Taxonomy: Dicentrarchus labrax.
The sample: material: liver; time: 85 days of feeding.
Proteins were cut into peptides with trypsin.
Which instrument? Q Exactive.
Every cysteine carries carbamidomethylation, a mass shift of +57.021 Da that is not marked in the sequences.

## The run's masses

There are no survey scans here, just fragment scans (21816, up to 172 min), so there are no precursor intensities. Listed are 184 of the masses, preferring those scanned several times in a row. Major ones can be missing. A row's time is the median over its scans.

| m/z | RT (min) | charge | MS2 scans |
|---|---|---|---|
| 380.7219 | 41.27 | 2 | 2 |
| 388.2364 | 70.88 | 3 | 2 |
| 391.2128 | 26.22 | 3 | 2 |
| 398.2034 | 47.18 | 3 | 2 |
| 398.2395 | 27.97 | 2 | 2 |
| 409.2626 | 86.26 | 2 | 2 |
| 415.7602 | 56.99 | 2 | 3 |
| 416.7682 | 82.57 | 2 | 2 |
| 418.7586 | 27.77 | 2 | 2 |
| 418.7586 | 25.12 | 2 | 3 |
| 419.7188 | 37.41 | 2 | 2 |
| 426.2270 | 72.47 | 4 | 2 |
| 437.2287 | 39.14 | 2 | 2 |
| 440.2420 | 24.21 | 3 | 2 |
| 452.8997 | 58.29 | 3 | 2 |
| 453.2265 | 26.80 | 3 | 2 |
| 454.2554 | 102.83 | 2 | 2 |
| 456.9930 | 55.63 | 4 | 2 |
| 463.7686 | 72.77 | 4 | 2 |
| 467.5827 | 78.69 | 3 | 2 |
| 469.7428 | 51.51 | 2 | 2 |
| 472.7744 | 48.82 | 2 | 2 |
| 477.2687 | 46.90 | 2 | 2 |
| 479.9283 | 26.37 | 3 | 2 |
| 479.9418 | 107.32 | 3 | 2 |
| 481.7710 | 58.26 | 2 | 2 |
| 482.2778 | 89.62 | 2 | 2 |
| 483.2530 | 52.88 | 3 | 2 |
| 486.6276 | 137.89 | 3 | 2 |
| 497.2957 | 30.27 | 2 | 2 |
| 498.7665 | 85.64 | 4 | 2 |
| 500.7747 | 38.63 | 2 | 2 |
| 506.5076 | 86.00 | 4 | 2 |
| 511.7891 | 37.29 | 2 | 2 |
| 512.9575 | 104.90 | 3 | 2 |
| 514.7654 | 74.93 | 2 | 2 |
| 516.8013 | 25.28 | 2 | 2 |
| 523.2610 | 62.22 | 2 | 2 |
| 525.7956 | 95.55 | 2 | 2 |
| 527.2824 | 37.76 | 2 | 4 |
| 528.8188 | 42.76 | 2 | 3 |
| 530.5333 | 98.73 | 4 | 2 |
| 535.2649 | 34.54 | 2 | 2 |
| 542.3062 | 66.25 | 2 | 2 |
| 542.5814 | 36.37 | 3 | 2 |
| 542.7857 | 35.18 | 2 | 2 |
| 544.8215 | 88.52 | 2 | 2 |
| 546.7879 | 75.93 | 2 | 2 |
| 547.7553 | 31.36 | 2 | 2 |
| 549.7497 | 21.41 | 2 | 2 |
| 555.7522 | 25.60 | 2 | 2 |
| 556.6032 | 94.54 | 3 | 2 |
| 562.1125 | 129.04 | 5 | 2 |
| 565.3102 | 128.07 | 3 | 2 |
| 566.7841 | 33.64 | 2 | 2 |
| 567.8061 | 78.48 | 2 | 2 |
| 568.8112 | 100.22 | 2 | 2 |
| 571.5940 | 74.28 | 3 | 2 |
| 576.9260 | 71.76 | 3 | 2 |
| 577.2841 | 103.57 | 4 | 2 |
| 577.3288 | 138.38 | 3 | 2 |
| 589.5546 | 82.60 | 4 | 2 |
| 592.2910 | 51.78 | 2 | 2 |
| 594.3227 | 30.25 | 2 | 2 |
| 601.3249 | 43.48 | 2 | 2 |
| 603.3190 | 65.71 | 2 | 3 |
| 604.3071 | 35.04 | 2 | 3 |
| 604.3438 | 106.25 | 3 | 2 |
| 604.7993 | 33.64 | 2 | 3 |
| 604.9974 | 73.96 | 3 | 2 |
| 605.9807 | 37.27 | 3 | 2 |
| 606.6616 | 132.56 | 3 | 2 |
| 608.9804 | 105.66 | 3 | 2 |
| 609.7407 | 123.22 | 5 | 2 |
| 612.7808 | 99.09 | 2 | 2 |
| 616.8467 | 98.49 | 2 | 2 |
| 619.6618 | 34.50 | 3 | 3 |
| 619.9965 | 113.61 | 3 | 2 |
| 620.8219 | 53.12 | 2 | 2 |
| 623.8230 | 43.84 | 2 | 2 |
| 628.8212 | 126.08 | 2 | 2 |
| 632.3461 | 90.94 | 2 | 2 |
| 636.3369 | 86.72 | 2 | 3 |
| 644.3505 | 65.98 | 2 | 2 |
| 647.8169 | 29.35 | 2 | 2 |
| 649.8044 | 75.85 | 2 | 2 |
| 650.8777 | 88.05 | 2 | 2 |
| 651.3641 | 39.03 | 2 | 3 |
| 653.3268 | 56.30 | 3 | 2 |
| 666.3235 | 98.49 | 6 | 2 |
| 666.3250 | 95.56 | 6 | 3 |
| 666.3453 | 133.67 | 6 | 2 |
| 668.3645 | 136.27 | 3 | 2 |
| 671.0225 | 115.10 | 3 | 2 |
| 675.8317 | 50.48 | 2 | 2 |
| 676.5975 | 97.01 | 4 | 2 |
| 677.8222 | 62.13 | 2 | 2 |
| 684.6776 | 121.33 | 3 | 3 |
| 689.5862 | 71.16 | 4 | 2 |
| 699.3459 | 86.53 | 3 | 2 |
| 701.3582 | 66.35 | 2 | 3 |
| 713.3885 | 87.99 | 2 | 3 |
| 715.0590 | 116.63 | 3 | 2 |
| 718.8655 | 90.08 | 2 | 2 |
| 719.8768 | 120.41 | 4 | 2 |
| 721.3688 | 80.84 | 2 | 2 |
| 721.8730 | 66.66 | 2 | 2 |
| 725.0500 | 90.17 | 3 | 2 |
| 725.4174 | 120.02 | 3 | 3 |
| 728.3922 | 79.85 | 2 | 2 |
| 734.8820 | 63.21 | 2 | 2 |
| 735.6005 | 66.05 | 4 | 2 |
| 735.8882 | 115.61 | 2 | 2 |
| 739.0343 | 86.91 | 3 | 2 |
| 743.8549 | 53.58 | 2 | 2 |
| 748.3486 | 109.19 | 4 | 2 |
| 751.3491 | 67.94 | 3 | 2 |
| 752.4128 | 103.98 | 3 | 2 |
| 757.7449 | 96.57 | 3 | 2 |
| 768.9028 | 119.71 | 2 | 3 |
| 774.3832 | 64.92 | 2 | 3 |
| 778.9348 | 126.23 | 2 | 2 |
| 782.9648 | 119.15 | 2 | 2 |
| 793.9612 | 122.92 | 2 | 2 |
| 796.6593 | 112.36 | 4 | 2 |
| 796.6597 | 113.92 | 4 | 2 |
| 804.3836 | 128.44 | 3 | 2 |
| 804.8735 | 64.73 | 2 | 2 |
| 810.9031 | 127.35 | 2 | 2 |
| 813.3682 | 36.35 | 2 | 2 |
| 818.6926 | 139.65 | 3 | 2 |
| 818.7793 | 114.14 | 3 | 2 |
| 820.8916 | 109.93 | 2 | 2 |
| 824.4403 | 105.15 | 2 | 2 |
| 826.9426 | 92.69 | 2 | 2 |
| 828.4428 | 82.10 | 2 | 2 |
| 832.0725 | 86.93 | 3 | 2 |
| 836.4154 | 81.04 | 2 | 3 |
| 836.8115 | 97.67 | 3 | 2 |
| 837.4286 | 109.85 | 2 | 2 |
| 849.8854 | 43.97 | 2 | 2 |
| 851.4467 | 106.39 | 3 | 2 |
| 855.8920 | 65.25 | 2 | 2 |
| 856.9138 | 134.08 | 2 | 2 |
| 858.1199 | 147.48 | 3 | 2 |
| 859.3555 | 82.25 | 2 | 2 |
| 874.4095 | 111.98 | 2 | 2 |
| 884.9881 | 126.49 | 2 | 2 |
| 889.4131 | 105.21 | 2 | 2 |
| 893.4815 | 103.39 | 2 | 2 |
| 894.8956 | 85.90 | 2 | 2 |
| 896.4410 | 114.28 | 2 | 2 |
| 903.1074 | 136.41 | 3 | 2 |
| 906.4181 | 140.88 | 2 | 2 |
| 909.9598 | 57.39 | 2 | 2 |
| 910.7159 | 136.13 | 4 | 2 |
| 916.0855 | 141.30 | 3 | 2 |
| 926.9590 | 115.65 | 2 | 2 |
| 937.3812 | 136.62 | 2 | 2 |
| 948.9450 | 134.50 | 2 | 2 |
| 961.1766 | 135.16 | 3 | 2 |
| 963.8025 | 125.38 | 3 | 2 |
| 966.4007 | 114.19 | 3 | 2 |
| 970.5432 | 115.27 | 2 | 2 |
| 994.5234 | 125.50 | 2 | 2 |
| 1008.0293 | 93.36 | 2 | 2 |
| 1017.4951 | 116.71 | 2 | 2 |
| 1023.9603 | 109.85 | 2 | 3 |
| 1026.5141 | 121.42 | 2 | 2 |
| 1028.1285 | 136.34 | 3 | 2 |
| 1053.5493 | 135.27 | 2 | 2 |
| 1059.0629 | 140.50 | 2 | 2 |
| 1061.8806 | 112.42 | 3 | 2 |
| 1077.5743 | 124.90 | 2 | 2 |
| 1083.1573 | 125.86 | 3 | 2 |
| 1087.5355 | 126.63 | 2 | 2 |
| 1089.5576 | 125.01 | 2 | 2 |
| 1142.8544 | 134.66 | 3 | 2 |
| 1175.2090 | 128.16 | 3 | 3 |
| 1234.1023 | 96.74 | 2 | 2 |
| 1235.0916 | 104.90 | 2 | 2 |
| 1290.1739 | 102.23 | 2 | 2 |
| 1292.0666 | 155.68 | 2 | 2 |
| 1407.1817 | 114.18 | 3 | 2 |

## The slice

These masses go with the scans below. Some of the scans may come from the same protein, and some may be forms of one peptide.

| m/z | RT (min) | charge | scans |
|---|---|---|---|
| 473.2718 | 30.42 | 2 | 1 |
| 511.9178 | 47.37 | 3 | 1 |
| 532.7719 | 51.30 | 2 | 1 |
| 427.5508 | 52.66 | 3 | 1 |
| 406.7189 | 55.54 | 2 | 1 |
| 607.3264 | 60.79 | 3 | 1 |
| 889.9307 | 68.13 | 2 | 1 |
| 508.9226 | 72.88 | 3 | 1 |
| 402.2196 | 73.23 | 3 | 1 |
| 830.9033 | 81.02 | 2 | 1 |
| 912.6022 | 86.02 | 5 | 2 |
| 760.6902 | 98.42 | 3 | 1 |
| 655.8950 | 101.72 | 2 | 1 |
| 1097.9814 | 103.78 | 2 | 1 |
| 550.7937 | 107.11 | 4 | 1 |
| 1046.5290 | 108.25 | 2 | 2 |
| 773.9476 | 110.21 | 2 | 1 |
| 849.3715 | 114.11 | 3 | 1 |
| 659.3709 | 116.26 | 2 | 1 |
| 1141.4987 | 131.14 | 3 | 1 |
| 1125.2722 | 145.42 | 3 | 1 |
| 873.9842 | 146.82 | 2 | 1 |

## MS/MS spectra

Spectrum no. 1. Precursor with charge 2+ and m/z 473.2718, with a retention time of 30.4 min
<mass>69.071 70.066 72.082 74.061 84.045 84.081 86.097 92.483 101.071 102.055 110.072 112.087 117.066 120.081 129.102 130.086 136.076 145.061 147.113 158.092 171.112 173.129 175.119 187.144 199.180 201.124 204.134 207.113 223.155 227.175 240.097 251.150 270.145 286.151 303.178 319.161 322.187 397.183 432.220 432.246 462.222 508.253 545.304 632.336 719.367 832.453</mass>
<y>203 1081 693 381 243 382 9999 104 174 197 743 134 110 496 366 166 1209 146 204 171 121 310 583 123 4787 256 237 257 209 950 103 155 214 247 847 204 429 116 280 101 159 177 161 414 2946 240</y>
Suggested sequence: IISSIEQR (confidence 99%)
Source protein: 14-3-3 protein epsilon (ywhae1, A0A8P4GQE6)
Peak labels:
* 175.12 = y1
* 303.18 = y2
* 432.22 = y3
* 545.30 = y4
* 632.34 = y5
* 719.37 = y6
* 832.45 = y7
* 227.18 = b2
* 158.09 = y1-NH3
* 286.15 = y2-NH3
* 199.18 = a2
* 173.13 = int(IS-CO)
* 201.12 = int(IS)
* 84.05 = imm(E-H2O)
* 86.10 = imm(L/I)
* 101.07 = imm(Q)
* 102.06 = imm(E)
* 112.09 = imm(R-NH3)

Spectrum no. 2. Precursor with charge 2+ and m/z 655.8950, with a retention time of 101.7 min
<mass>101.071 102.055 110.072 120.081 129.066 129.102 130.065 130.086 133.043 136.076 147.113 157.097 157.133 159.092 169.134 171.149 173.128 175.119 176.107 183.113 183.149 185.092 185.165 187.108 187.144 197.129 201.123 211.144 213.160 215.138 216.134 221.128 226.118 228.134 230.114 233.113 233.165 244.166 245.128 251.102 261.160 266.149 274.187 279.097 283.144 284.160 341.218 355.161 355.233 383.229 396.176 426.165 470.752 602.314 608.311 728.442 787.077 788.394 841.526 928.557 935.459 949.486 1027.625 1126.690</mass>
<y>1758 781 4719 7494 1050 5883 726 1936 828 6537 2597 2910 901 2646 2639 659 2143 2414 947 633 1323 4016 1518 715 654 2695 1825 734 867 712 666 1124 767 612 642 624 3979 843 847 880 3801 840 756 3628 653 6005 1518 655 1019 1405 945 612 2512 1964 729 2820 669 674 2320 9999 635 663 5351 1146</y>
Suggested sequence: SPVVSLNNLIVR (confidence 99%)
Source protein: Rho guanine nucleotide exchange factor 2 (arhgef2b, A0A8P4GDX9)
Peak labels:
* 175.12 = y1
* 274.19 = y2
* 728.44 = y6
* 841.53 = y7
* 928.56 = y8
* 1027.63 = y9
* 1126.69 = y10
* 185.09 = b2
* 284.16 = b3
* 383.23 = b4
* 266.15 = b3-H2O
* 157.10 = a2
* 355.23 = a4
* 341.22 = int(NLI)

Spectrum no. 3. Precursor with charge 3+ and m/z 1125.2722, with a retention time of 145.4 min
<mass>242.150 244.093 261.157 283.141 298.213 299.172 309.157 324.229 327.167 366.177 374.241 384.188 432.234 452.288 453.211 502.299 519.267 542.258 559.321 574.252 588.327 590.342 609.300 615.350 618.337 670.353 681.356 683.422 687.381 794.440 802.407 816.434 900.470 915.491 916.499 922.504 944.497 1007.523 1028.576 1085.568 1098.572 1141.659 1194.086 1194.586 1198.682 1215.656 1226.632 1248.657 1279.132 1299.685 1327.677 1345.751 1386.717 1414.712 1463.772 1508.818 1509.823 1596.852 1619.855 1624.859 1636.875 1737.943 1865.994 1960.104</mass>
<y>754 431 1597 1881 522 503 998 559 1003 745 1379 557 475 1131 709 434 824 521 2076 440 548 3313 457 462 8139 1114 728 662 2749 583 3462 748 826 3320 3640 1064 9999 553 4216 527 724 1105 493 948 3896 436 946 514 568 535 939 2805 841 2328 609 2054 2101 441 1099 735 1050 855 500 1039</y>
Suggested sequence: RFQSVPTQPGQTSPLLQYFGILLDQGQLNK (confidence 99%)
Source protein: Clathrin heavy chain (cltca, A0A8P4G7Q3)
Peak labels:
* 261.16 = y2
* 374.24 = y3
* 502.30 = y4
* 559.32 = y5
* 687.38 = y6
* 802.41 = y7
* 915.49 = y8
* 1028.58 = y9
* 1141.66 = y10
* 1198.68 = y11
* 1345.75 = y12
* 1508.82 = y13
* 1636.88 = y14
* 1960.10 = y17
* 1215.66 = y22^2+
* 432.23 = b3
* 519.27 = b4
* 618.34 = b5
* 816.43 = b7
* 944.50 = b8
* 1098.57 = b10
* 1226.63 = b11
* 1327.68 = b12
* 1414.71 = b13
* 1624.86 = b15
* 1737.94 = b16
* 1865.99 = b17
* 670.35 = y6-NH3
* 1619.86 = y14-NH3
* 590.34 = a5
* 916.50 = a8
* 1299.69 = a12
* 1386.72 = a13
* 1596.85 = a15
* 242.15 = int(LQ)
* 244.09 = int(DQ)
* 283.14 = int(QPG)
* 299.17 = int(GQL)
* 309.16 = int(PTQ-H2O)
* 324.23 = int(PLL)
* 327.17 = int(PTQ)
* 384.19 = int(TQPG)
* 452.29 = int(PLLQ)
* 609.30 = int(PTQPGQ)
* 615.35 = int(PLLQY)
* 1509.82 = y13 M+1

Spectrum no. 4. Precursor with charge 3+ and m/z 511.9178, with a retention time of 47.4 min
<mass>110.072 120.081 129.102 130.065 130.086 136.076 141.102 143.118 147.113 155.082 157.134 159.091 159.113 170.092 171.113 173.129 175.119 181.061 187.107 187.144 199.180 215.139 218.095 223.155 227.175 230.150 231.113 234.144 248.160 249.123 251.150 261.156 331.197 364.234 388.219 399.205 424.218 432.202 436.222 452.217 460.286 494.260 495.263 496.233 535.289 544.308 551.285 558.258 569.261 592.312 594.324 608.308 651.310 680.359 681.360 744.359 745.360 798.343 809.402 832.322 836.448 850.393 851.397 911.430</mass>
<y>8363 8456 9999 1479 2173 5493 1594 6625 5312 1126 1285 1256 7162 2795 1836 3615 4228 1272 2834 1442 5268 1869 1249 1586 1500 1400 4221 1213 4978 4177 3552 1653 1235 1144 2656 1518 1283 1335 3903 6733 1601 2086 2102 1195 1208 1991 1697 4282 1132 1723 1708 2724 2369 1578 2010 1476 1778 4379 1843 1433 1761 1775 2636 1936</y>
Suggested sequence: NMLHITDTGVGM[+15.9949]TK (confidence 85%)
Source protein: Endoplasmin (A0A8C4HS86)
Peak labels:
* 147.11 = y1
* 248.16 = y2
* 452.22 = y4
* 551.29 = y5
* 608.31 = y6
* 496.23 = b4
* 129.10 = y1-H2O
* 130.09 = y1-NH3
* 230.15 = y2-H2O
* 331.20 = y3-CH4SO
* 388.22 = y4-CH4SO
* 544.31 = y6-CH4SO
* 218.10 = a2
* 110.07 = imm(H)

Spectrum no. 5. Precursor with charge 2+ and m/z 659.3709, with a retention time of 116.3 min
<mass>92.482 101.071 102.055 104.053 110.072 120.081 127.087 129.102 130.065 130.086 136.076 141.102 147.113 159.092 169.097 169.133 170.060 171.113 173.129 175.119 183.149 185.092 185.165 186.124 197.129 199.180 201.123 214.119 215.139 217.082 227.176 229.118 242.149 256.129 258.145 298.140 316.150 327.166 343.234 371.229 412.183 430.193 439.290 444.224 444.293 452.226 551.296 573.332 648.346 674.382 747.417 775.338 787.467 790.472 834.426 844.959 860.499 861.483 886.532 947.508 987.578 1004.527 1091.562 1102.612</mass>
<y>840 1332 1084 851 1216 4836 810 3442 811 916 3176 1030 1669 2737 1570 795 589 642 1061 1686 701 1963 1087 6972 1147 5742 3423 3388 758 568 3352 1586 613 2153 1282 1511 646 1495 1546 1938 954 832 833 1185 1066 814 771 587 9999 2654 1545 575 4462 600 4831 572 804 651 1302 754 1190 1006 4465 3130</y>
Suggested sequence: ILSGLWPVYGGR (confidence 99%)
Source protein: ATP binding cassette subfamily D member 2 (LOC127358617, A0A8P4FZ58)
Peak labels:
* 175.12 = y1
* 452.23 = y4
* 551.30 = y5
* 648.35 = y6
* 834.43 = y7
* 947.51 = y8
* 1004.53 = y9
* 1091.56 = y10
* 227.18 = b2
* 371.23 = b4
* 199.18 = a2
* 343.23 = a4
* 258.15 = int(LSG)
* 444.22 = int(SGLW)
* 136.08 = imm(Y)
* 159.09 = imm(W)

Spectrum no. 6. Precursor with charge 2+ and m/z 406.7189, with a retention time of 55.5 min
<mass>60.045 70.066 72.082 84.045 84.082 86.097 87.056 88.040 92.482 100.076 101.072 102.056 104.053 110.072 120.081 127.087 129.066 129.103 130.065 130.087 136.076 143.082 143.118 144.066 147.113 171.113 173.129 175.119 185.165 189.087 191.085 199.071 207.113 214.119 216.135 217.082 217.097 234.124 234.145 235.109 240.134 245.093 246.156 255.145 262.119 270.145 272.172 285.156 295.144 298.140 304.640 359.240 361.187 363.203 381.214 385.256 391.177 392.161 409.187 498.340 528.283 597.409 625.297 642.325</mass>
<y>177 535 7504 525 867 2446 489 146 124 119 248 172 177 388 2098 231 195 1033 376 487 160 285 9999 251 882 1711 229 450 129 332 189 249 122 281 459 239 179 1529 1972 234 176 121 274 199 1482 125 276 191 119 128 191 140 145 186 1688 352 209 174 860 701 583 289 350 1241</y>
Suggested sequence: AVNFFSK (confidence 99%)
Source protein: Clathrin heavy chain (cltca, A0A8P4G7Q3)
Peak labels:
* 147.11 = y1
* 234.15 = y2
* 381.21 = y3
* 528.28 = y4
* 642.33 = y5
* 171.11 = b2
* 285.16 = b3
* 129.10 = y1-H2O
* 130.09 = y1-NH3
* 216.14 = y2-H2O
* 363.20 = y3-H2O
* 625.30 = y5-NH3
* 143.12 = a2
* 207.11 = int(FS-CO)
* 214.12 = int(VN)
* 217.10 = int(FS-H2O)
* 234.12 = int(NF-CO)
* 235.11 = int(FS)
* 262.12 = int(NF)
* 295.14 = int(FF)
* 361.19 = int(VNF)
* 409.19 = int(NFF)
* 60.05 = imm(S)
* 72.08 = imm(V)
* 84.08 = imm(K-NH3)
* 87.06 = imm(N)
* 120.08 = imm(F)

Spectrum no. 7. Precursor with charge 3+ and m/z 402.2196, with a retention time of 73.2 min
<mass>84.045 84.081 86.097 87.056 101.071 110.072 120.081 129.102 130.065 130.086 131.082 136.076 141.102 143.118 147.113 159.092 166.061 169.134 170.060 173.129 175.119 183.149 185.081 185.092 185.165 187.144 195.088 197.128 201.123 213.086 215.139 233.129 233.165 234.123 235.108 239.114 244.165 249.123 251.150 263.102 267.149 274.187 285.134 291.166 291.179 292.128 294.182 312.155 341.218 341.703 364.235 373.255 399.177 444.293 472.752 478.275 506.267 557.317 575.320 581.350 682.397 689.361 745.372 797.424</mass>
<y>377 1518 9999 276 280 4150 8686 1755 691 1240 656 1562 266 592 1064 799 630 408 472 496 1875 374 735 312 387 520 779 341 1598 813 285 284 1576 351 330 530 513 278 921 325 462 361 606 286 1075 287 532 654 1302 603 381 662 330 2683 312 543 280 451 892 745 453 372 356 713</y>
Suggested sequence: LFFDTHAVVR (confidence 99%)
Source protein: Coiled-coil domain-containing protein 90A (CCDC90A, E6ZI96)
Peak labels:
* 175.12 = y1
* 274.19 = y2
* 373.26 = y3
* 444.29 = y4
* 581.35 = y5
* 291.18 = y5^2+
* 682.40 = y6
* 341.70 = y6^2+
* 797.42 = y7
* 472.75 = y8^2+
* 233.17 = a2
* 235.11 = int(FD-CO)
* 239.11 = int(TH)
* 263.10 = int(FD)
* 86.10 = imm(L/I)
* 110.07 = imm(H)
* 120.08 = imm(F)

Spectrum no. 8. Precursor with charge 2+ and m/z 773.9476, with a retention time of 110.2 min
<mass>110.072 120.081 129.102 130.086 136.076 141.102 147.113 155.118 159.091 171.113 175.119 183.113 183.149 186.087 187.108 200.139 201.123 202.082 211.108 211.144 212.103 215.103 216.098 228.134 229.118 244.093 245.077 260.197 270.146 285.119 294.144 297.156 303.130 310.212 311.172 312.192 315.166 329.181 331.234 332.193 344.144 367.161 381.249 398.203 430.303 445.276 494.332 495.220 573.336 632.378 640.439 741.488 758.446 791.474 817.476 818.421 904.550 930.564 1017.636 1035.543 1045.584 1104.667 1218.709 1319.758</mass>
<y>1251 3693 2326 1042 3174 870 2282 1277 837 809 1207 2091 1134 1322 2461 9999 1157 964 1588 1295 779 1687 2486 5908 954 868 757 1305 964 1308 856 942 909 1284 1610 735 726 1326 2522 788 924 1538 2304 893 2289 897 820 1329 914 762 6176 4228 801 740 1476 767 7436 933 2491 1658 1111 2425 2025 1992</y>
Suggested sequence: NLTNSLYTPIVALK (confidence 99%)
Source protein: Retinol dehydrogenase (rdh8a, A0A8P4PWK9)
Peak labels:
* 147.11 = y1
* 260.20 = y2
* 331.23 = y3
* 430.30 = y4
* 640.44 = y6
* 741.49 = y7
* 904.55 = y8
* 1017.64 = y9
* 1104.67 = y10
* 1218.71 = y11
* 1319.76 = y12
* 228.13 = b2
* 329.18 = b3
* 129.10 = y1-H2O
* 130.09 = y1-NH3
* 211.11 = b2-NH3
* 311.17 = b3-H2O
* 200.14 = a2
* 171.11 = int(VA)
* 183.11 = int(SL-H2O)
* 183.15 = int(PI-CO)
* 201.12 = int(SL)
* 202.08 = int(NS)
* 211.14 = int(PI)
* 216.10 = int(TN)
* 285.12 = int(TNS-H2O)
* 297.16 = int(NSL-H2O)
* 303.13 = int(TNS)
* 310.21 = int(PIV)
* 312.19 = int(TPI)
* 315.17 = int(NSL)
* 381.25 = int(PIVA)
* 494.33 = int(PIVAL)
* 136.08 = imm(Y)
Further peaks fit a co-eluting peptide: DVSTVDLSVSVLGQK [z=2] - b2 215.10, y3 332.19, y4 445.28, y8 817.48, y9 930.56, y10 1045.58

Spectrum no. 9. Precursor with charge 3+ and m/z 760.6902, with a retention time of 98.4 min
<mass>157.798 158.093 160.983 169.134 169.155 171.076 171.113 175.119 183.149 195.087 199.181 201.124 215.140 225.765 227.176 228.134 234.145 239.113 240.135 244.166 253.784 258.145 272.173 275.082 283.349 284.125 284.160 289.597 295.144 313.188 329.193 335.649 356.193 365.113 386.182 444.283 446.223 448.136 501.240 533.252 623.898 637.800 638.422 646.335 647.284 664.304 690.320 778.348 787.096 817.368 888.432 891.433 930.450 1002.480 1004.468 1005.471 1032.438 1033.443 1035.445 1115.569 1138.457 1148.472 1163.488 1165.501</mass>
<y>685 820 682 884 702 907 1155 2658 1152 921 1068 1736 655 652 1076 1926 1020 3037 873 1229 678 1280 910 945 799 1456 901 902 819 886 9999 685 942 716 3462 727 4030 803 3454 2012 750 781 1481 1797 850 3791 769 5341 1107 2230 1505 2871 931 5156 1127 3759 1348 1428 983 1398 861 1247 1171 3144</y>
Suggested sequence: THFFLNAGNLCNLNYGDGPR (confidence 99%)
Source protein: Sorting and assembly machinery component 50 homolog, like (A0A8C4H9X4)
Peak labels:
* 175.12 = y1
* 272.17 = y2
* 329.19 = y3
* 501.24 = y5
* 664.30 = y6
* 778.35 = y7
* 891.43 = y8
* 446.22 = y8^2+
* 1005.47 = y9
* 1165.50 = y10
* 239.11 = b2
* 386.18 = b3
* 533.25 = b4
* 646.34 = b5
* 888.43 = b8
* 1002.48 = b9
* 1115.57 = b10
* 158.09 = y1-NH3
* 647.28 = y6-NH3
* 1148.47 = y10-NH3
* 228.13 = int(LN)
* 275.08 = int(CN)
* 295.14 = int(FF)
* 356.19 = int(LNAG)

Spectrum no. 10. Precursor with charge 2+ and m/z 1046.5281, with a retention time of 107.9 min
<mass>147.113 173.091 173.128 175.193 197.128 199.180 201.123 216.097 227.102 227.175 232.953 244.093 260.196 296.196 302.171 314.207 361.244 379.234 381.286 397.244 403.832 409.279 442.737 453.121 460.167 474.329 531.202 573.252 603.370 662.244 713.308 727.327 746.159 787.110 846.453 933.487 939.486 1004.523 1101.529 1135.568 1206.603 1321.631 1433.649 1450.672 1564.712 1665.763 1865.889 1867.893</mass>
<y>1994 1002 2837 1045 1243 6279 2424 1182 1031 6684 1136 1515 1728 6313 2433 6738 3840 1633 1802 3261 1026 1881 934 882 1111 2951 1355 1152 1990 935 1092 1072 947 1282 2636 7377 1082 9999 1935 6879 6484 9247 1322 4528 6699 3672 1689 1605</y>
Suggested sequence: LLSLTNEDAMASNEELTIK (confidence 99%)
Source protein: Endoplasmin (A0A8C4HS86)
Peak labels:
* 147.11 = y1
* 260.20 = y2
* 361.24 = y3
* 474.33 = y4
* 603.37 = y5
* 846.45 = y7
* 933.49 = y8
* 1004.52 = y9
* 1135.57 = y10
* 1206.60 = y11
* 1321.63 = y12
* 1450.67 = y13
* 1564.71 = y14
* 1665.76 = y15
* 1865.89 = y17
* 227.18 = b2
* 314.21 = b3
* 1433.65 = y13-NH3
* 296.20 = b3-H2O
* 409.28 = b4-H2O
* 939.49 = b9-H2O
* 199.18 = a2
* 173.13 = int(LS-CO)
* 201.12 = int(LS)
* 216.10 = int(TN)
* 244.09 = int(NE)
* 302.17 = int(SLT)
* 460.17 = int(TNED)

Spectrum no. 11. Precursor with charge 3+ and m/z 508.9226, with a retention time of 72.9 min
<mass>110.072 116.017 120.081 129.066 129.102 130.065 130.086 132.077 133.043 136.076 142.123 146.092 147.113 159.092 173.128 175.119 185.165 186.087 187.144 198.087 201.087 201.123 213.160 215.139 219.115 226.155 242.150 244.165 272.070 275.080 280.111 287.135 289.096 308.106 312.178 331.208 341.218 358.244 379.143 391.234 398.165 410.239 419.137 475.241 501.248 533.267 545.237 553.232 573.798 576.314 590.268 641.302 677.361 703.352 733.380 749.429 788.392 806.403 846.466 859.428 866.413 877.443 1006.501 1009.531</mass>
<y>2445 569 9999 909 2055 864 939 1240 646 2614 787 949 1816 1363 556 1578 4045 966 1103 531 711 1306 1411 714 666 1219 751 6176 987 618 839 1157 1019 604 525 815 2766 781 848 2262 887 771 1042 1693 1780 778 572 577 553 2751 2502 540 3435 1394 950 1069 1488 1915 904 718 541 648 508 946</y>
Suggested sequence: VIQCFAETGQFPK (confidence 99%)
Source protein: Clathrin heavy chain (cltca, A0A8P4G7Q3)
Peak labels:
* 147.11 = y1
* 244.17 = y2
* 391.23 = y3
* 576.31 = y5
* 677.36 = y6
* 806.40 = y7
* 877.44 = y8
* 213.16 = b2
* 341.22 = b3
* 501.25 = b4
* 129.10 = y1-H2O
* 130.09 = y1-NH3
* 226.16 = y2-H2O
* 788.39 = y7-H2O
* 859.43 = y8-H2O
* 1006.50 = y9-H2O
* 185.17 = a2
* 186.09 = int(GQ)
* 201.09 = int(AE)
* 242.15 = int(IQ)
* 280.11 = int(CF-CO)
* 287.14 = int(TGQ)
* 289.10 = int(QC)
* 308.11 = int(CF)
* 379.14 = int(CFA)
* 120.08 = imm(F)
* 133.04 = imm(C(cam))
Further peaks fit a co-eluting peptide: NCWSNYLDYHR [z=3] - y1 175.12, b2 275.08, y2 312.18, y3 475.24, y4 590.27, y5 703.35, y6 866.41

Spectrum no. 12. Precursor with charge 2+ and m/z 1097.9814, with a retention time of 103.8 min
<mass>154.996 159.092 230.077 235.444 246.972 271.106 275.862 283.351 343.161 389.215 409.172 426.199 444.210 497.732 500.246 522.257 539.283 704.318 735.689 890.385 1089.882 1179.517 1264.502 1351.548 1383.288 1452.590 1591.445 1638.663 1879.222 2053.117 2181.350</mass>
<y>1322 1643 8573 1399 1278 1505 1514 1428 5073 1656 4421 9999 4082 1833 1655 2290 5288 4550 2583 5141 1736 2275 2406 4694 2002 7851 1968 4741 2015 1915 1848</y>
Suggested sequence: DNLTLWTSDMQGEGEEQNK (confidence 99%)
Source protein: 14-3-3 protein epsilon (ywhae1, A0A8P4GQE6)
Peak labels:
* 389.22 = y3
* 704.32 = y6
* 890.39 = y8
* 1264.50 = y11
* 1351.55 = y12
* 1452.59 = y13
* 1638.66 = y14
* 230.08 = b2
* 343.16 = b3
* 444.21 = b4
* 500.25 = y4-H2O
* 426.20 = b4-H2O
* 539.28 = b5-H2O
* 159.09 = imm(W)

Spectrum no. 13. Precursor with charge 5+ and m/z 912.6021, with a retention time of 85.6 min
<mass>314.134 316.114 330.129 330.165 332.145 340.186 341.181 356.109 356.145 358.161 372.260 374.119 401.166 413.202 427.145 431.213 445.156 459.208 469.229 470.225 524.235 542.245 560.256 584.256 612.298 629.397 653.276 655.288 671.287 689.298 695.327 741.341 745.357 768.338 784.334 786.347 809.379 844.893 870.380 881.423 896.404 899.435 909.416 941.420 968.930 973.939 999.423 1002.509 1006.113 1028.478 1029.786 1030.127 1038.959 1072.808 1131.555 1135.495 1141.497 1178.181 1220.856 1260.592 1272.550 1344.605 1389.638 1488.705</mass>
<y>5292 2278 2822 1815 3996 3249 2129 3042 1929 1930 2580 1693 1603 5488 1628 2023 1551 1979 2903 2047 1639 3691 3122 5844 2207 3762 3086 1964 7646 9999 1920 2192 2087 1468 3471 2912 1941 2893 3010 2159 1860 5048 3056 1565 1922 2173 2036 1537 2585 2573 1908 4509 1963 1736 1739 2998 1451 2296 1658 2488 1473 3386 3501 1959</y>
Suggested sequence: TETVEEPIEEDAEAAEEPDKEAAEEEAEVEEEEEDKEKPK (confidence 99%)
Source protein: Endoplasmin (A0A8C4HS86)
Peak labels:
* 372.26 = y3
* 629.40 = y5
* 1002.51 = y8
* 1131.56 = y9
* 1260.59 = y10
* 1389.64 = y11
* 695.33 = y11^2+
* 1488.71 = y12
* 809.38 = y13^2+
* 844.89 = y14^2+
* 909.42 = y15^2+
* 973.94 = y16^2+
* 896.40 = y23^3+
* 1006.11 = y26^3+
* 1029.79 = y27^3+
* 1072.81 = y28^3+
* 1220.86 = y32^3+
* 332.15 = b3
* 431.21 = b4
* 560.26 = b5
* 689.30 = b6
* 786.35 = b7
* 899.44 = b8
* 1028.48 = b9
* 1272.55 = b11
* 314.13 = b3-H2O
* 413.20 = b4-H2O
* 542.25 = b5-H2O
* 671.29 = b6-H2O
* 768.34 = b7-H2O
* 881.42 = b8-H2O
* 316.11 = int(EDA)
* 330.13 = int(AEE)
* 330.17 = int(ETV)
* 340.19 = int(EPI)
* 341.18 = int(PDK)
* 356.11 = int(EED-H2O)
* 356.15 = int(EEP)
* 358.16 = int(VEE)
* 374.12 = int(EED)
* 401.17 = int(EAAE)
* 445.16 = int(EEDA)
* 459.21 = int(ETVE)
* 469.23 = int(EEPI)
* 470.23 = int(EPDK)
* 584.26 = int(PIEED)
* 612.30 = int(PDKEAA)
* 655.29 = int(PIEEDA)
* 1030.13 = y27^3+ M+1

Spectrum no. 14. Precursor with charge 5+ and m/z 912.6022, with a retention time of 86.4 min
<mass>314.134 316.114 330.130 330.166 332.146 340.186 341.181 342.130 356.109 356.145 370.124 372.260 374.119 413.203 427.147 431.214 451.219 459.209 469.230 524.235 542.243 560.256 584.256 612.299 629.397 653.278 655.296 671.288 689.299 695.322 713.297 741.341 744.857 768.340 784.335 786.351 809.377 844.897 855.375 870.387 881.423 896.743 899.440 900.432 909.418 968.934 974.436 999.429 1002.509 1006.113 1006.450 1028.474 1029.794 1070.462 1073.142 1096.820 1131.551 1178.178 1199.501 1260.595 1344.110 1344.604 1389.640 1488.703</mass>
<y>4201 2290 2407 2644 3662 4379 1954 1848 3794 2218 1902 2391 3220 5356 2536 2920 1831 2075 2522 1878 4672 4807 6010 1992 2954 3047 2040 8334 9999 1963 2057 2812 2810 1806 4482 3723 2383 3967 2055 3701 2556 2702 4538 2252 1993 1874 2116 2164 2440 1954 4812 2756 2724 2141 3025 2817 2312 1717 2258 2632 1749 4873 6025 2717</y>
The same precursor as scan 13. Recurring here: scan 13's y11, y11^2+, y12, y13^2+, y14^2+, y15^2+, y26^3+ and y27^3+.
Suggested sequence: TETVEEPIEEDAEAAEEPDKEAAEEEAEVEEEEEDKEKPK (confidence 99%)
Source protein: Endoplasmin (A0A8C4HS86)
Peak labels:
* 372.26 = y3
* 629.40 = y5
* 1002.51 = y8
* 1131.55 = y9
* 1260.60 = y10
* 1389.64 = y11
* 695.32 = y11^2+
* 1488.70 = y12
* 744.86 = y12^2+
* 809.38 = y13^2+
* 844.90 = y14^2+
* 909.42 = y15^2+
* 1344.11 = y23^2+
* 1006.11 = y26^3+
* 1029.79 = y27^3+
* 332.15 = b3
* 431.21 = b4
* 560.26 = b5
* 689.30 = b6
* 786.35 = b7
* 899.44 = b8
* 1028.47 = b9
* 314.13 = b3-H2O
* 413.20 = b4-H2O
* 542.24 = b5-H2O
* 671.29 = b6-H2O
* 768.34 = b7-H2O
* 881.42 = b8-H2O
* 316.11 = int(EDA)
* 330.13 = int(AEE)
* 330.17 = int(ETV)
* 340.19 = int(EPI)
* 341.18 = int(PDK)
* 342.13 = int(EPD)
* 356.11 = int(EED-H2O)
* 356.15 = int(EEP)
* 374.12 = int(EED)
* 459.21 = int(ETVE)
* 469.23 = int(EEPI)
* 584.26 = int(PIEED)
* 612.30 = int(PDKEAA)
* 655.30 = int(PIEEDA)
* 1006.45 = y26^3+ M+1
* 1344.60 = y23^2+ M+1

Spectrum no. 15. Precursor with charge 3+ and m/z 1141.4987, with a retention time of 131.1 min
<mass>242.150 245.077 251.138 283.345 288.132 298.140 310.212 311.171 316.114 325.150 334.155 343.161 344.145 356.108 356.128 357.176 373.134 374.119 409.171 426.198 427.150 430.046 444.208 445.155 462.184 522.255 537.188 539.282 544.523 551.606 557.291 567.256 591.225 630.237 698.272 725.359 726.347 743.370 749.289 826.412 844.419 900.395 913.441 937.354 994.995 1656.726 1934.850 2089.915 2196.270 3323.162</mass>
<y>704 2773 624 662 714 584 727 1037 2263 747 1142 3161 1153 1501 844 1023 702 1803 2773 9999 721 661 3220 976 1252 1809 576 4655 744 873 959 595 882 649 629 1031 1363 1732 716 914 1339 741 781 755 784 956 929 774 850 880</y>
Suggested sequence: DNLTLWTSDMQGEGEEQNKEALQDVEDEAQ (confidence 60%)
Source protein: 14-3-3 protein epsilon (ywhae1, A0A8P4GQE6), if the peptide is right
Peak labels:
* 462.18 = y4
* 591.23 = y5
* 343.16 = b3
* 444.21 = b4
* 557.29 = b5
* 743.37 = b6
* 844.42 = b7
* 445.16 = y4-NH3
* 325.15 = b3-H2O
* 426.20 = b4-H2O
* 539.28 = b5-H2O
* 725.36 = b6-H2O
* 726.35 = b6-NH3
* 826.41 = b7-H2O
* 913.44 = b8-H2O
* 242.15 = int(LQ)
* 245.08 = int(ED)
* 288.13 = int(WT)
* 316.11 = int(EGE)
* 344.15 = int(DVE)
* 356.11 = int(EDE-H2O)
* 357.18 = int(LQD)
* 373.13 = int(GEGE)
* 374.12 = int(EDE)

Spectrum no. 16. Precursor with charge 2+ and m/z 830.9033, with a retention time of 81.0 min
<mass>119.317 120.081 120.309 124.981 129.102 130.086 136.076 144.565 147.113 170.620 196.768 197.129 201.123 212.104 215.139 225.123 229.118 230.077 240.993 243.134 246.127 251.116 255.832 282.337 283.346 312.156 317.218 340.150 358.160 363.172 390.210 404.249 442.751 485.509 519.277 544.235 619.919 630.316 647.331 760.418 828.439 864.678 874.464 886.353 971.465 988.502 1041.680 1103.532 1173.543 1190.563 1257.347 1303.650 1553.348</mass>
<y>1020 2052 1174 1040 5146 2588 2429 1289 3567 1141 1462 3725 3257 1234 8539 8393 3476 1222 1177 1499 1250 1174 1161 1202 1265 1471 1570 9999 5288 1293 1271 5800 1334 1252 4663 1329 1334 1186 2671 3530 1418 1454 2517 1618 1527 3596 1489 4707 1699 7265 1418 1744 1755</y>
Suggested sequence: ELDLSDNNLQDSGLK (confidence 99%)
Source protein: Protein NLRC3 (A0A8P4GJJ2) (or a close relative)
Peak labels:
* 147.11 = y1
* 317.22 = y3
* 404.25 = y4
* 519.28 = y5
* 647.33 = y6
* 760.42 = y7
* 874.46 = y8
* 988.50 = y9
* 1103.53 = y10
* 1190.56 = y11
* 1303.65 = y12
* 243.13 = b2
* 358.16 = b3
* 129.10 = y1-H2O
* 130.09 = y1-NH3
* 1173.54 = y11-NH3
* 225.12 = b2-H2O
* 340.15 = b3-H2O
* 215.14 = a2
* 201.12 = int(LS)
* 229.12 = int(LD)
* 230.08 = int(DN)

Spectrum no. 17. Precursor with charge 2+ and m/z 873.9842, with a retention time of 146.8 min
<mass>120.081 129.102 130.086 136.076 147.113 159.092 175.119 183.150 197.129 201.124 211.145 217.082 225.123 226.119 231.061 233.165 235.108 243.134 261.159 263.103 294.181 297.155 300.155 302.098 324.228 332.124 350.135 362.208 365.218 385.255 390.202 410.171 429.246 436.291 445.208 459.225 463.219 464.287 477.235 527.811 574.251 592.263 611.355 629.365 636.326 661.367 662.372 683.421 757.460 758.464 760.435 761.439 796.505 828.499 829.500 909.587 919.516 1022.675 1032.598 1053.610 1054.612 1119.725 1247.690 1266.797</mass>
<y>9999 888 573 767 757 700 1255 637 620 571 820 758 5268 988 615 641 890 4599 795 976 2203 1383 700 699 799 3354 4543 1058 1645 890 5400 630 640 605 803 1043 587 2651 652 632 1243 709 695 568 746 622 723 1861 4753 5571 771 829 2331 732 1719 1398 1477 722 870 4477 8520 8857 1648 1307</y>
Suggested sequence: FDSMFPLLIAQVPIR (confidence 99%)
Source protein: 25-hydroxycholesterol 7-alpha-hydroxylase (LOC127360134, A0A8C4DWI2)
Peak labels:
* 175.12 = y1
* 385.26 = y3
* 683.42 = y6
* 796.51 = y7
* 909.59 = y8
* 1022.68 = y9
* 1119.73 = y10
* 1266.80 = y11
* 263.10 = b2
* 350.14 = b3
* 332.12 = b3-H2O
* 235.11 = a2
* 324.23 = int(PLL)
* 120.08 = imm(F)

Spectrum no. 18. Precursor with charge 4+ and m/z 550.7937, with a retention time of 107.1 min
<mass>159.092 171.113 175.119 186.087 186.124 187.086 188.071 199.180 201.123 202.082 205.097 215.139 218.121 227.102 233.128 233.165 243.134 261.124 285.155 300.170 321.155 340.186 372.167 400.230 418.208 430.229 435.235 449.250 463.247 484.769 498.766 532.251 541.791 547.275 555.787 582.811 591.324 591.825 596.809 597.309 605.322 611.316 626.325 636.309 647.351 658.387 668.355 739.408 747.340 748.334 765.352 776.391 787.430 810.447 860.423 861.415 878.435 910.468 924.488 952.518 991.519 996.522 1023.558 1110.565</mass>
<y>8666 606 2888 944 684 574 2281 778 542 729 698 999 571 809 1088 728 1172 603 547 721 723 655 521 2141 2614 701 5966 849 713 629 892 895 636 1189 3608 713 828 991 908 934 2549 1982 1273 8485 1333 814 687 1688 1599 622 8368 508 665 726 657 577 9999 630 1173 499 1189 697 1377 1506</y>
Suggested sequence: RKDPELWANVLLESNPYR (confidence 99%)
Source protein: Clathrin heavy chain (cltca, A0A8P4G7Q3)
Peak labels:
* 175.12 = y1
* 435.24 = y3
* 218.12 = y3^2+
* 636.31 = y5
* 765.35 = y6
* 878.44 = y7
* 991.52 = y8
* 400.23 = b3
* 626.33 = b5
* 739.41 = b6
* 463.25 = b7^2+
* 996.52 = b8
* 498.77 = b8^2+
* 1110.57 = b9
* 555.79 = b9^2+
* 605.32 = b10^2+
* 321.16 = y2-NH3
* 418.21 = y3-NH3
* 532.25 = y4-NH3
* 747.34 = y6-H2O
* 860.42 = y7-H2O
* 861.42 = y7-NH3
* 547.28 = b9-NH3^2+
* 596.81 = b10-NH3^2+
* 186.09 = int(AN)
* 202.08 = int(SN)
* 215.14 = int(EL-CO)
* 227.10 = int(PE)
* 233.13 = int(PY-CO)
* 243.13 = int(EL)
* 261.12 = int(PY)
* 285.16 = int(ANV)
* 300.17 = int(LW)
* 340.19 = int(PEL)
* 372.17 = int(WAN)
* 159.09 = imm(W)
* 597.31 = b10-NH3^2+ M+1

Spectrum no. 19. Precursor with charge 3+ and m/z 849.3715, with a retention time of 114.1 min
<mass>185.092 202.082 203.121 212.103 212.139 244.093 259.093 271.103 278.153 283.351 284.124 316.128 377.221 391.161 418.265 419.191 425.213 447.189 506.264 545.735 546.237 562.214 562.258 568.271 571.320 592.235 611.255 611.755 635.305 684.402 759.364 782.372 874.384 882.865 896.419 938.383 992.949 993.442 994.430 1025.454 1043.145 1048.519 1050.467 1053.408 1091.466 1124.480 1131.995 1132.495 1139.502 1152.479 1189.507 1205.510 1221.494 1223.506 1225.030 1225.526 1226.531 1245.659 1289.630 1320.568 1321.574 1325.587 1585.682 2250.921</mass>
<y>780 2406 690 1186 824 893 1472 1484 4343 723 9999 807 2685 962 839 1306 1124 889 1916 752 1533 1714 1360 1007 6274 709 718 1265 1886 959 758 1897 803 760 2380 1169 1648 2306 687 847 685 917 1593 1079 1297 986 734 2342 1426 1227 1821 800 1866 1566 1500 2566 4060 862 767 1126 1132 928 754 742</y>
Suggested sequence: PADYN[+0.9840]GRWEMVSNENFEEVMK (confidence 99%)
Source protein: Cellular retinoic acid-binding protein 1 (RBP2, A0A8P4K162)
Peak labels:
* 278.15 = y2
* 377.22 = y3
* 506.26 = y4
* 635.31 = y5
* 782.37 = y6
* 896.42 = y7
* 1025.45 = y8
* 1139.50 = y9
* 1226.53 = y10
* 1325.59 = y11
* 1585.68 = y13
* 992.95 = y16^2+
* 1050.47 = y17^2+
* 1132.00 = y18^2+
* 1189.51 = y19^2+
* 1225.03 = y20^2+
* 284.12 = b3
* 447.19 = b4
* 562.21 = b5
* 545.74 = b9^2+
* 1221.49 = b10
* 611.26 = b10^2+
* 1320.57 = b11
* 882.87 = b15^2+
* 2250.92 = b19-H2O
* 419.19 = a4
* 202.08 = int(SN)
* 244.09 = int(NE)
* 259.09 = int(EE)
* 316.13 = int(WE)
* 391.16 = int(ENF)
* 546.24 = int(WEMV)
* 1225.53 = y20^2+ M+1
* 1321.57 = b11 M+1

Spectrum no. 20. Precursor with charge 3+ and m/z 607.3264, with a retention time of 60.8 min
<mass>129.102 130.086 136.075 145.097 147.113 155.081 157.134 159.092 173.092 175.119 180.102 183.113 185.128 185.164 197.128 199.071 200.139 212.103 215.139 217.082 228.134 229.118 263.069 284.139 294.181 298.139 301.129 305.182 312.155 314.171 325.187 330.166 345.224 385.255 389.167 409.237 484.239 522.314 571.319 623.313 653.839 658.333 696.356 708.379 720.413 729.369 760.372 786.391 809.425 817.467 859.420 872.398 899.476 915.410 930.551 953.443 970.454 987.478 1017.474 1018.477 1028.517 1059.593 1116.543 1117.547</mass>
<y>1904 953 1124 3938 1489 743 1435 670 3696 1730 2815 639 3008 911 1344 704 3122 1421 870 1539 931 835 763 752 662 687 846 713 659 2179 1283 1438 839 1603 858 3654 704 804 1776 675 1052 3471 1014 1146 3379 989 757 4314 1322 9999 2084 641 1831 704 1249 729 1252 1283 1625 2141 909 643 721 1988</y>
Suggested sequence: TATDLATSELPPTHPIR (confidence 90%)
Source protein: 14-3-3 protein epsilon (ywhae1, A0A8P4GQE6)
Peak labels:
* 175.12 = y1
* 385.26 = y3
* 522.31 = y4
* 720.41 = y6
* 817.47 = y7
* 409.24 = y7^2+
* 930.55 = y8
* 1059.59 = y9
* 173.09 = b2
* 389.17 = b4
* 155.08 = b2-H2O
* 484.24 = b5-H2O
* 872.40 = b9-H2O
* 145.10 = a2
* 312.16 = int(TDL-H2O)
* 330.17 = int(TDL)
Further peaks fit a co-eluting peptide: IM[+15.9949]DPNIVGAEHYDVAR [z=3] - y3 345.22, y5 623.31, y6 760.37, y9 1017.47, y10 1116.54

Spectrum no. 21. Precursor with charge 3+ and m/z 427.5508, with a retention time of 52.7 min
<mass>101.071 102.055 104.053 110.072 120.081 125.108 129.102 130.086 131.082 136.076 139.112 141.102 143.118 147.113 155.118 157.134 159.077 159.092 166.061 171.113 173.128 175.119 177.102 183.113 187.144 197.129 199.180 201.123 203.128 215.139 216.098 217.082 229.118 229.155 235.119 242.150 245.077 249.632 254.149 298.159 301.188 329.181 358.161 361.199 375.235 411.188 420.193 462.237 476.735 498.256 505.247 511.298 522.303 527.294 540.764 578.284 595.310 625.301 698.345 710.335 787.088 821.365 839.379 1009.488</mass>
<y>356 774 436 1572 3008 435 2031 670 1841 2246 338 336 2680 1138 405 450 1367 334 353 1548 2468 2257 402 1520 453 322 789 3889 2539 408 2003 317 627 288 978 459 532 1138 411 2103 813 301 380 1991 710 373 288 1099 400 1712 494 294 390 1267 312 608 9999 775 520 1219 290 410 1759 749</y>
Suggested sequence: LSAGLEDPHWR (confidence 99%)
Source protein: Protein NLRC3 (A0A8P4GJJ2)
Peak labels:
* 175.12 = y1
* 361.20 = y2
* 498.26 = y3
* 249.63 = y3^2+
* 595.31 = y4
* 298.16 = y4^2+
* 710.34 = y5
* 839.38 = y6
* 420.19 = y6^2+
* 476.74 = y7^2+
* 1009.49 = y8
* 505.25 = y8^2+
* 540.76 = y9^2+
* 201.12 = b2
* 329.18 = b4
* 578.28 = y4-NH3
* 821.37 = y6-H2O
* 411.19 = y6-H2O^2+
* 183.11 = b2-H2O
* 254.15 = b3-H2O
* 173.13 = a2
* 301.19 = a4
* 131.08 = int(SA-CO)
* 143.12 = int(GL-CO)
* 159.08 = int(SA)
* 171.11 = int(GL)
* 216.10 = int(SAG)
* 217.08 = int(ED-CO)
* 235.12 = int(PH)
* 242.15 = int(AGL)
* 245.08 = int(ED)
* 358.16 = int(LED)
* 102.06 = imm(E)
* 110.07 = imm(H)
* 159.09 = imm(W)

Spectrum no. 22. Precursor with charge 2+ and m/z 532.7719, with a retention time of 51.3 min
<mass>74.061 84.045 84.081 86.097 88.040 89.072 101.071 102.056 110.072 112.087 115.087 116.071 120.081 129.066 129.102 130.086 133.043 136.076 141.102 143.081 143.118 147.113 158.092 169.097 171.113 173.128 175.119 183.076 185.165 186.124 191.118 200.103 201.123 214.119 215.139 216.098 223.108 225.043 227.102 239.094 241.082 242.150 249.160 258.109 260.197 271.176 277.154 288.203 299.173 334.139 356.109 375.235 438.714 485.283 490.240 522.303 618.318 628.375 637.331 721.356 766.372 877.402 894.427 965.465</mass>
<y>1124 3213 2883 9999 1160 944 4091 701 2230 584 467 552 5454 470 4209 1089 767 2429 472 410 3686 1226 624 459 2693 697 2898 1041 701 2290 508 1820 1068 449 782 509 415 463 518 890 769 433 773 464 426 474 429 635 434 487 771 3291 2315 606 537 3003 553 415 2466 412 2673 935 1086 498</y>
Suggested sequence: VAQEDFSLR (confidence 99%)
Source protein: 25-hydroxycholesterol 7-alpha-hydroxylase (LOC127360134, A0A8C4DWI2)
Peak labels:
* 175.12 = y1
* 288.20 = y2
* 375.24 = y3
* 522.30 = y4
* 637.33 = y5
* 766.37 = y6
* 894.43 = y7
* 965.47 = y8
* 171.11 = b2
* 299.17 = b3
* 158.09 = y1-NH3
* 877.40 = y7-NH3
* 438.71 = y7-H2O^2+
* 143.12 = a2
* 271.18 = a3
* 173.13 = int(SL-CO)
* 200.10 = int(AQ)
* 201.12 = int(SL)
* 258.11 = int(QE)
* 84.05 = imm(E-H2O)
* 86.10 = imm(L/I)
* 88.04 = imm(D)
* 101.07 = imm(Q)
* 102.06 = imm(E)
* 112.09 = imm(R-NH3)
* 120.08 = imm(F)

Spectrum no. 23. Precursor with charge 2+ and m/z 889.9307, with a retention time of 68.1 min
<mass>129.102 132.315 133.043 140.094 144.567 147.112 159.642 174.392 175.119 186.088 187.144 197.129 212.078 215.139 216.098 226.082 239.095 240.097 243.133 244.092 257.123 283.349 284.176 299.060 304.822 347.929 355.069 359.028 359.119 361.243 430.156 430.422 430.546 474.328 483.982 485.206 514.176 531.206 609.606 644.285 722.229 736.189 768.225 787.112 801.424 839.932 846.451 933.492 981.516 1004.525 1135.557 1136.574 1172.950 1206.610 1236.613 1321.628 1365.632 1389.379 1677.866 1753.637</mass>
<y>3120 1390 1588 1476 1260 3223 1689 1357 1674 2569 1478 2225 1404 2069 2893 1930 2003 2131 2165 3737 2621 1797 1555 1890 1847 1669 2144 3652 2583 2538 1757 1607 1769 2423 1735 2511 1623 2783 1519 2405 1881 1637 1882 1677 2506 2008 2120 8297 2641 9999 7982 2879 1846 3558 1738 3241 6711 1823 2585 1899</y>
Against scan 10, the neutral mass is about 313.19 Da lighter. Recurring here: that scan's y3, y4, y7, y8, y9, y10, y11 and y12.
Suggested sequence: LTNEDAMASNEELTIK (confidence 99%)
Source protein: Endoplasmin (A0A8C4HS86)
Peak labels:
* 147.11 = y1
* 361.24 = y3
* 474.33 = y4
* 846.45 = y7
* 933.49 = y8
* 1004.53 = y9
* 1135.56 = y10
* 1206.61 = y11
* 1321.63 = y12
* 215.14 = b2
* 644.29 = b6
* 129.10 = y1-H2O
* 197.13 = b2-H2O
* 187.14 = a2
* 359.12 = int(NED)
* 430.16 = int(NEDA)

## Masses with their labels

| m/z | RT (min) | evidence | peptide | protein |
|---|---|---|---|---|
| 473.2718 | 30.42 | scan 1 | IISSIEQR | ywhae1 |
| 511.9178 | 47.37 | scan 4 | NMLHITDTGVGM[+15.9949]TK | Endoplasmin (A0A8C4HS86) |
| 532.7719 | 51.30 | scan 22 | VAQEDFSLR | 25-hydroxycholesterol 7-alpha-hydroxylase (A0A8C4DWI2) |
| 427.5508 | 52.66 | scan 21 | LSAGLEDPHWR | Protein NLRC3 (A0A8P4GJJ2) |
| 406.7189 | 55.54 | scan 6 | AVNFFSK | cltca |
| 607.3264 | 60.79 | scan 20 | TATDLATSELPPTHPIR | ywhae1 |
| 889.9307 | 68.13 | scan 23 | LTNEDAMASNEELTIK | Endoplasmin (A0A8C4HS86) |
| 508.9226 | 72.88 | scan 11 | VIQCFAETGQFPK | cltca |
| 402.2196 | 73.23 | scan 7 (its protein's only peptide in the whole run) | LFFDTHAVVR | CCDC90A (rests on one peptide) |
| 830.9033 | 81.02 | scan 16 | ELDLSDNNLQDSGLK | Protein NLRC3 (A0A8P4GJJ2) (or a close relative) |
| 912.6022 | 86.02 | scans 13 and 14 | TETVEEPIEEDAEAAEEPDKEAAEEEAEVEEEEEDKEKPK | Endoplasmin (A0A8C4HS86) |
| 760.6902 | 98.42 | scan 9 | THFFLNAGNLCNLNYGDGPR | Sorting and assembly machinery component 50 homolog, like (A0A8C4H9X4) |
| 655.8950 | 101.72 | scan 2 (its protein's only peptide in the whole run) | SPVVSLNNLIVR | arhgef2b (rests on one peptide) |
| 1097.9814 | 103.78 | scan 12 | DNLTLWTSDMQGEGEEQNK | ywhae1 |
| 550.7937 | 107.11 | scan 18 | RKDPELWANVLLESNPYR | cltca |
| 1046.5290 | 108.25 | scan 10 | LLSLTNEDAMASNEELTIK | Endoplasmin (A0A8C4HS86) |
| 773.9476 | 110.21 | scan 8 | NLTNSLYTPIVALK | rdh8a |
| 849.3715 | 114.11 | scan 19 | PADYN[+0.9840]GRWEMVSNENFEEVMK | RBP2 |
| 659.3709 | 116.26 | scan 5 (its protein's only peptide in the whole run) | ILSGLWPVYGGR | ATP binding cassette subfamily D member 2 (A0A8P4FZ58) (rests on one peptide) |
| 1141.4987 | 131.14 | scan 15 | DNLTLWTSDMQGEGEEQNKEALQDVEDEAQ (uncertain) | ywhae1, if the peptide is right |
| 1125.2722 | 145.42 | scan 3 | RFQSVPTQPGQTSPLLQYFGILLDQGQLNK | cltca |
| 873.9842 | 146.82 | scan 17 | FDSMFPLLIAQVPIR | 25-hydroxycholesterol 7-alpha-hydroxylase (A0A8C4DWI2) |

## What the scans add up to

- Scans 1, 12 and 20: 3 peptides of 14-3-3 protein epsilon (ywhae1, A0A8P4GQE6). These scans cover residues 62-69, 154-170 and 226-244 of its 255 residues. Scan 15 may belong here too.
- Scans 3, 6, 11 and 18: 4 peptides of Clathrin heavy chain (cltca, A0A8P4G7Q3). These scans cover residues 400-429, 488-500, 950-967 and 1435-1441 of its 1685 residues.
- Scans 4, 10, 13, 14 and 23: 4 peptides of Endoplasmin (A0A8C4HS86). These scans cover residues 117-135, 143-156 and 286-325 of its 801 residues.
- Scans 16 and 21: 2 peptides of Protein NLRC3 (A0A8P4GJJ2). These scans cover residues 814-828 and 1003-1013 of its 1210 residues. 1 of the peptides could also come from a close relative.
- Scans 17 and 22: 2 peptides of 25-hydroxycholesterol 7-alpha-hydroxylase (LOC127360134, A0A8C4DWI2). These scans cover residues 209-223 and 361-369 of its 499 residues.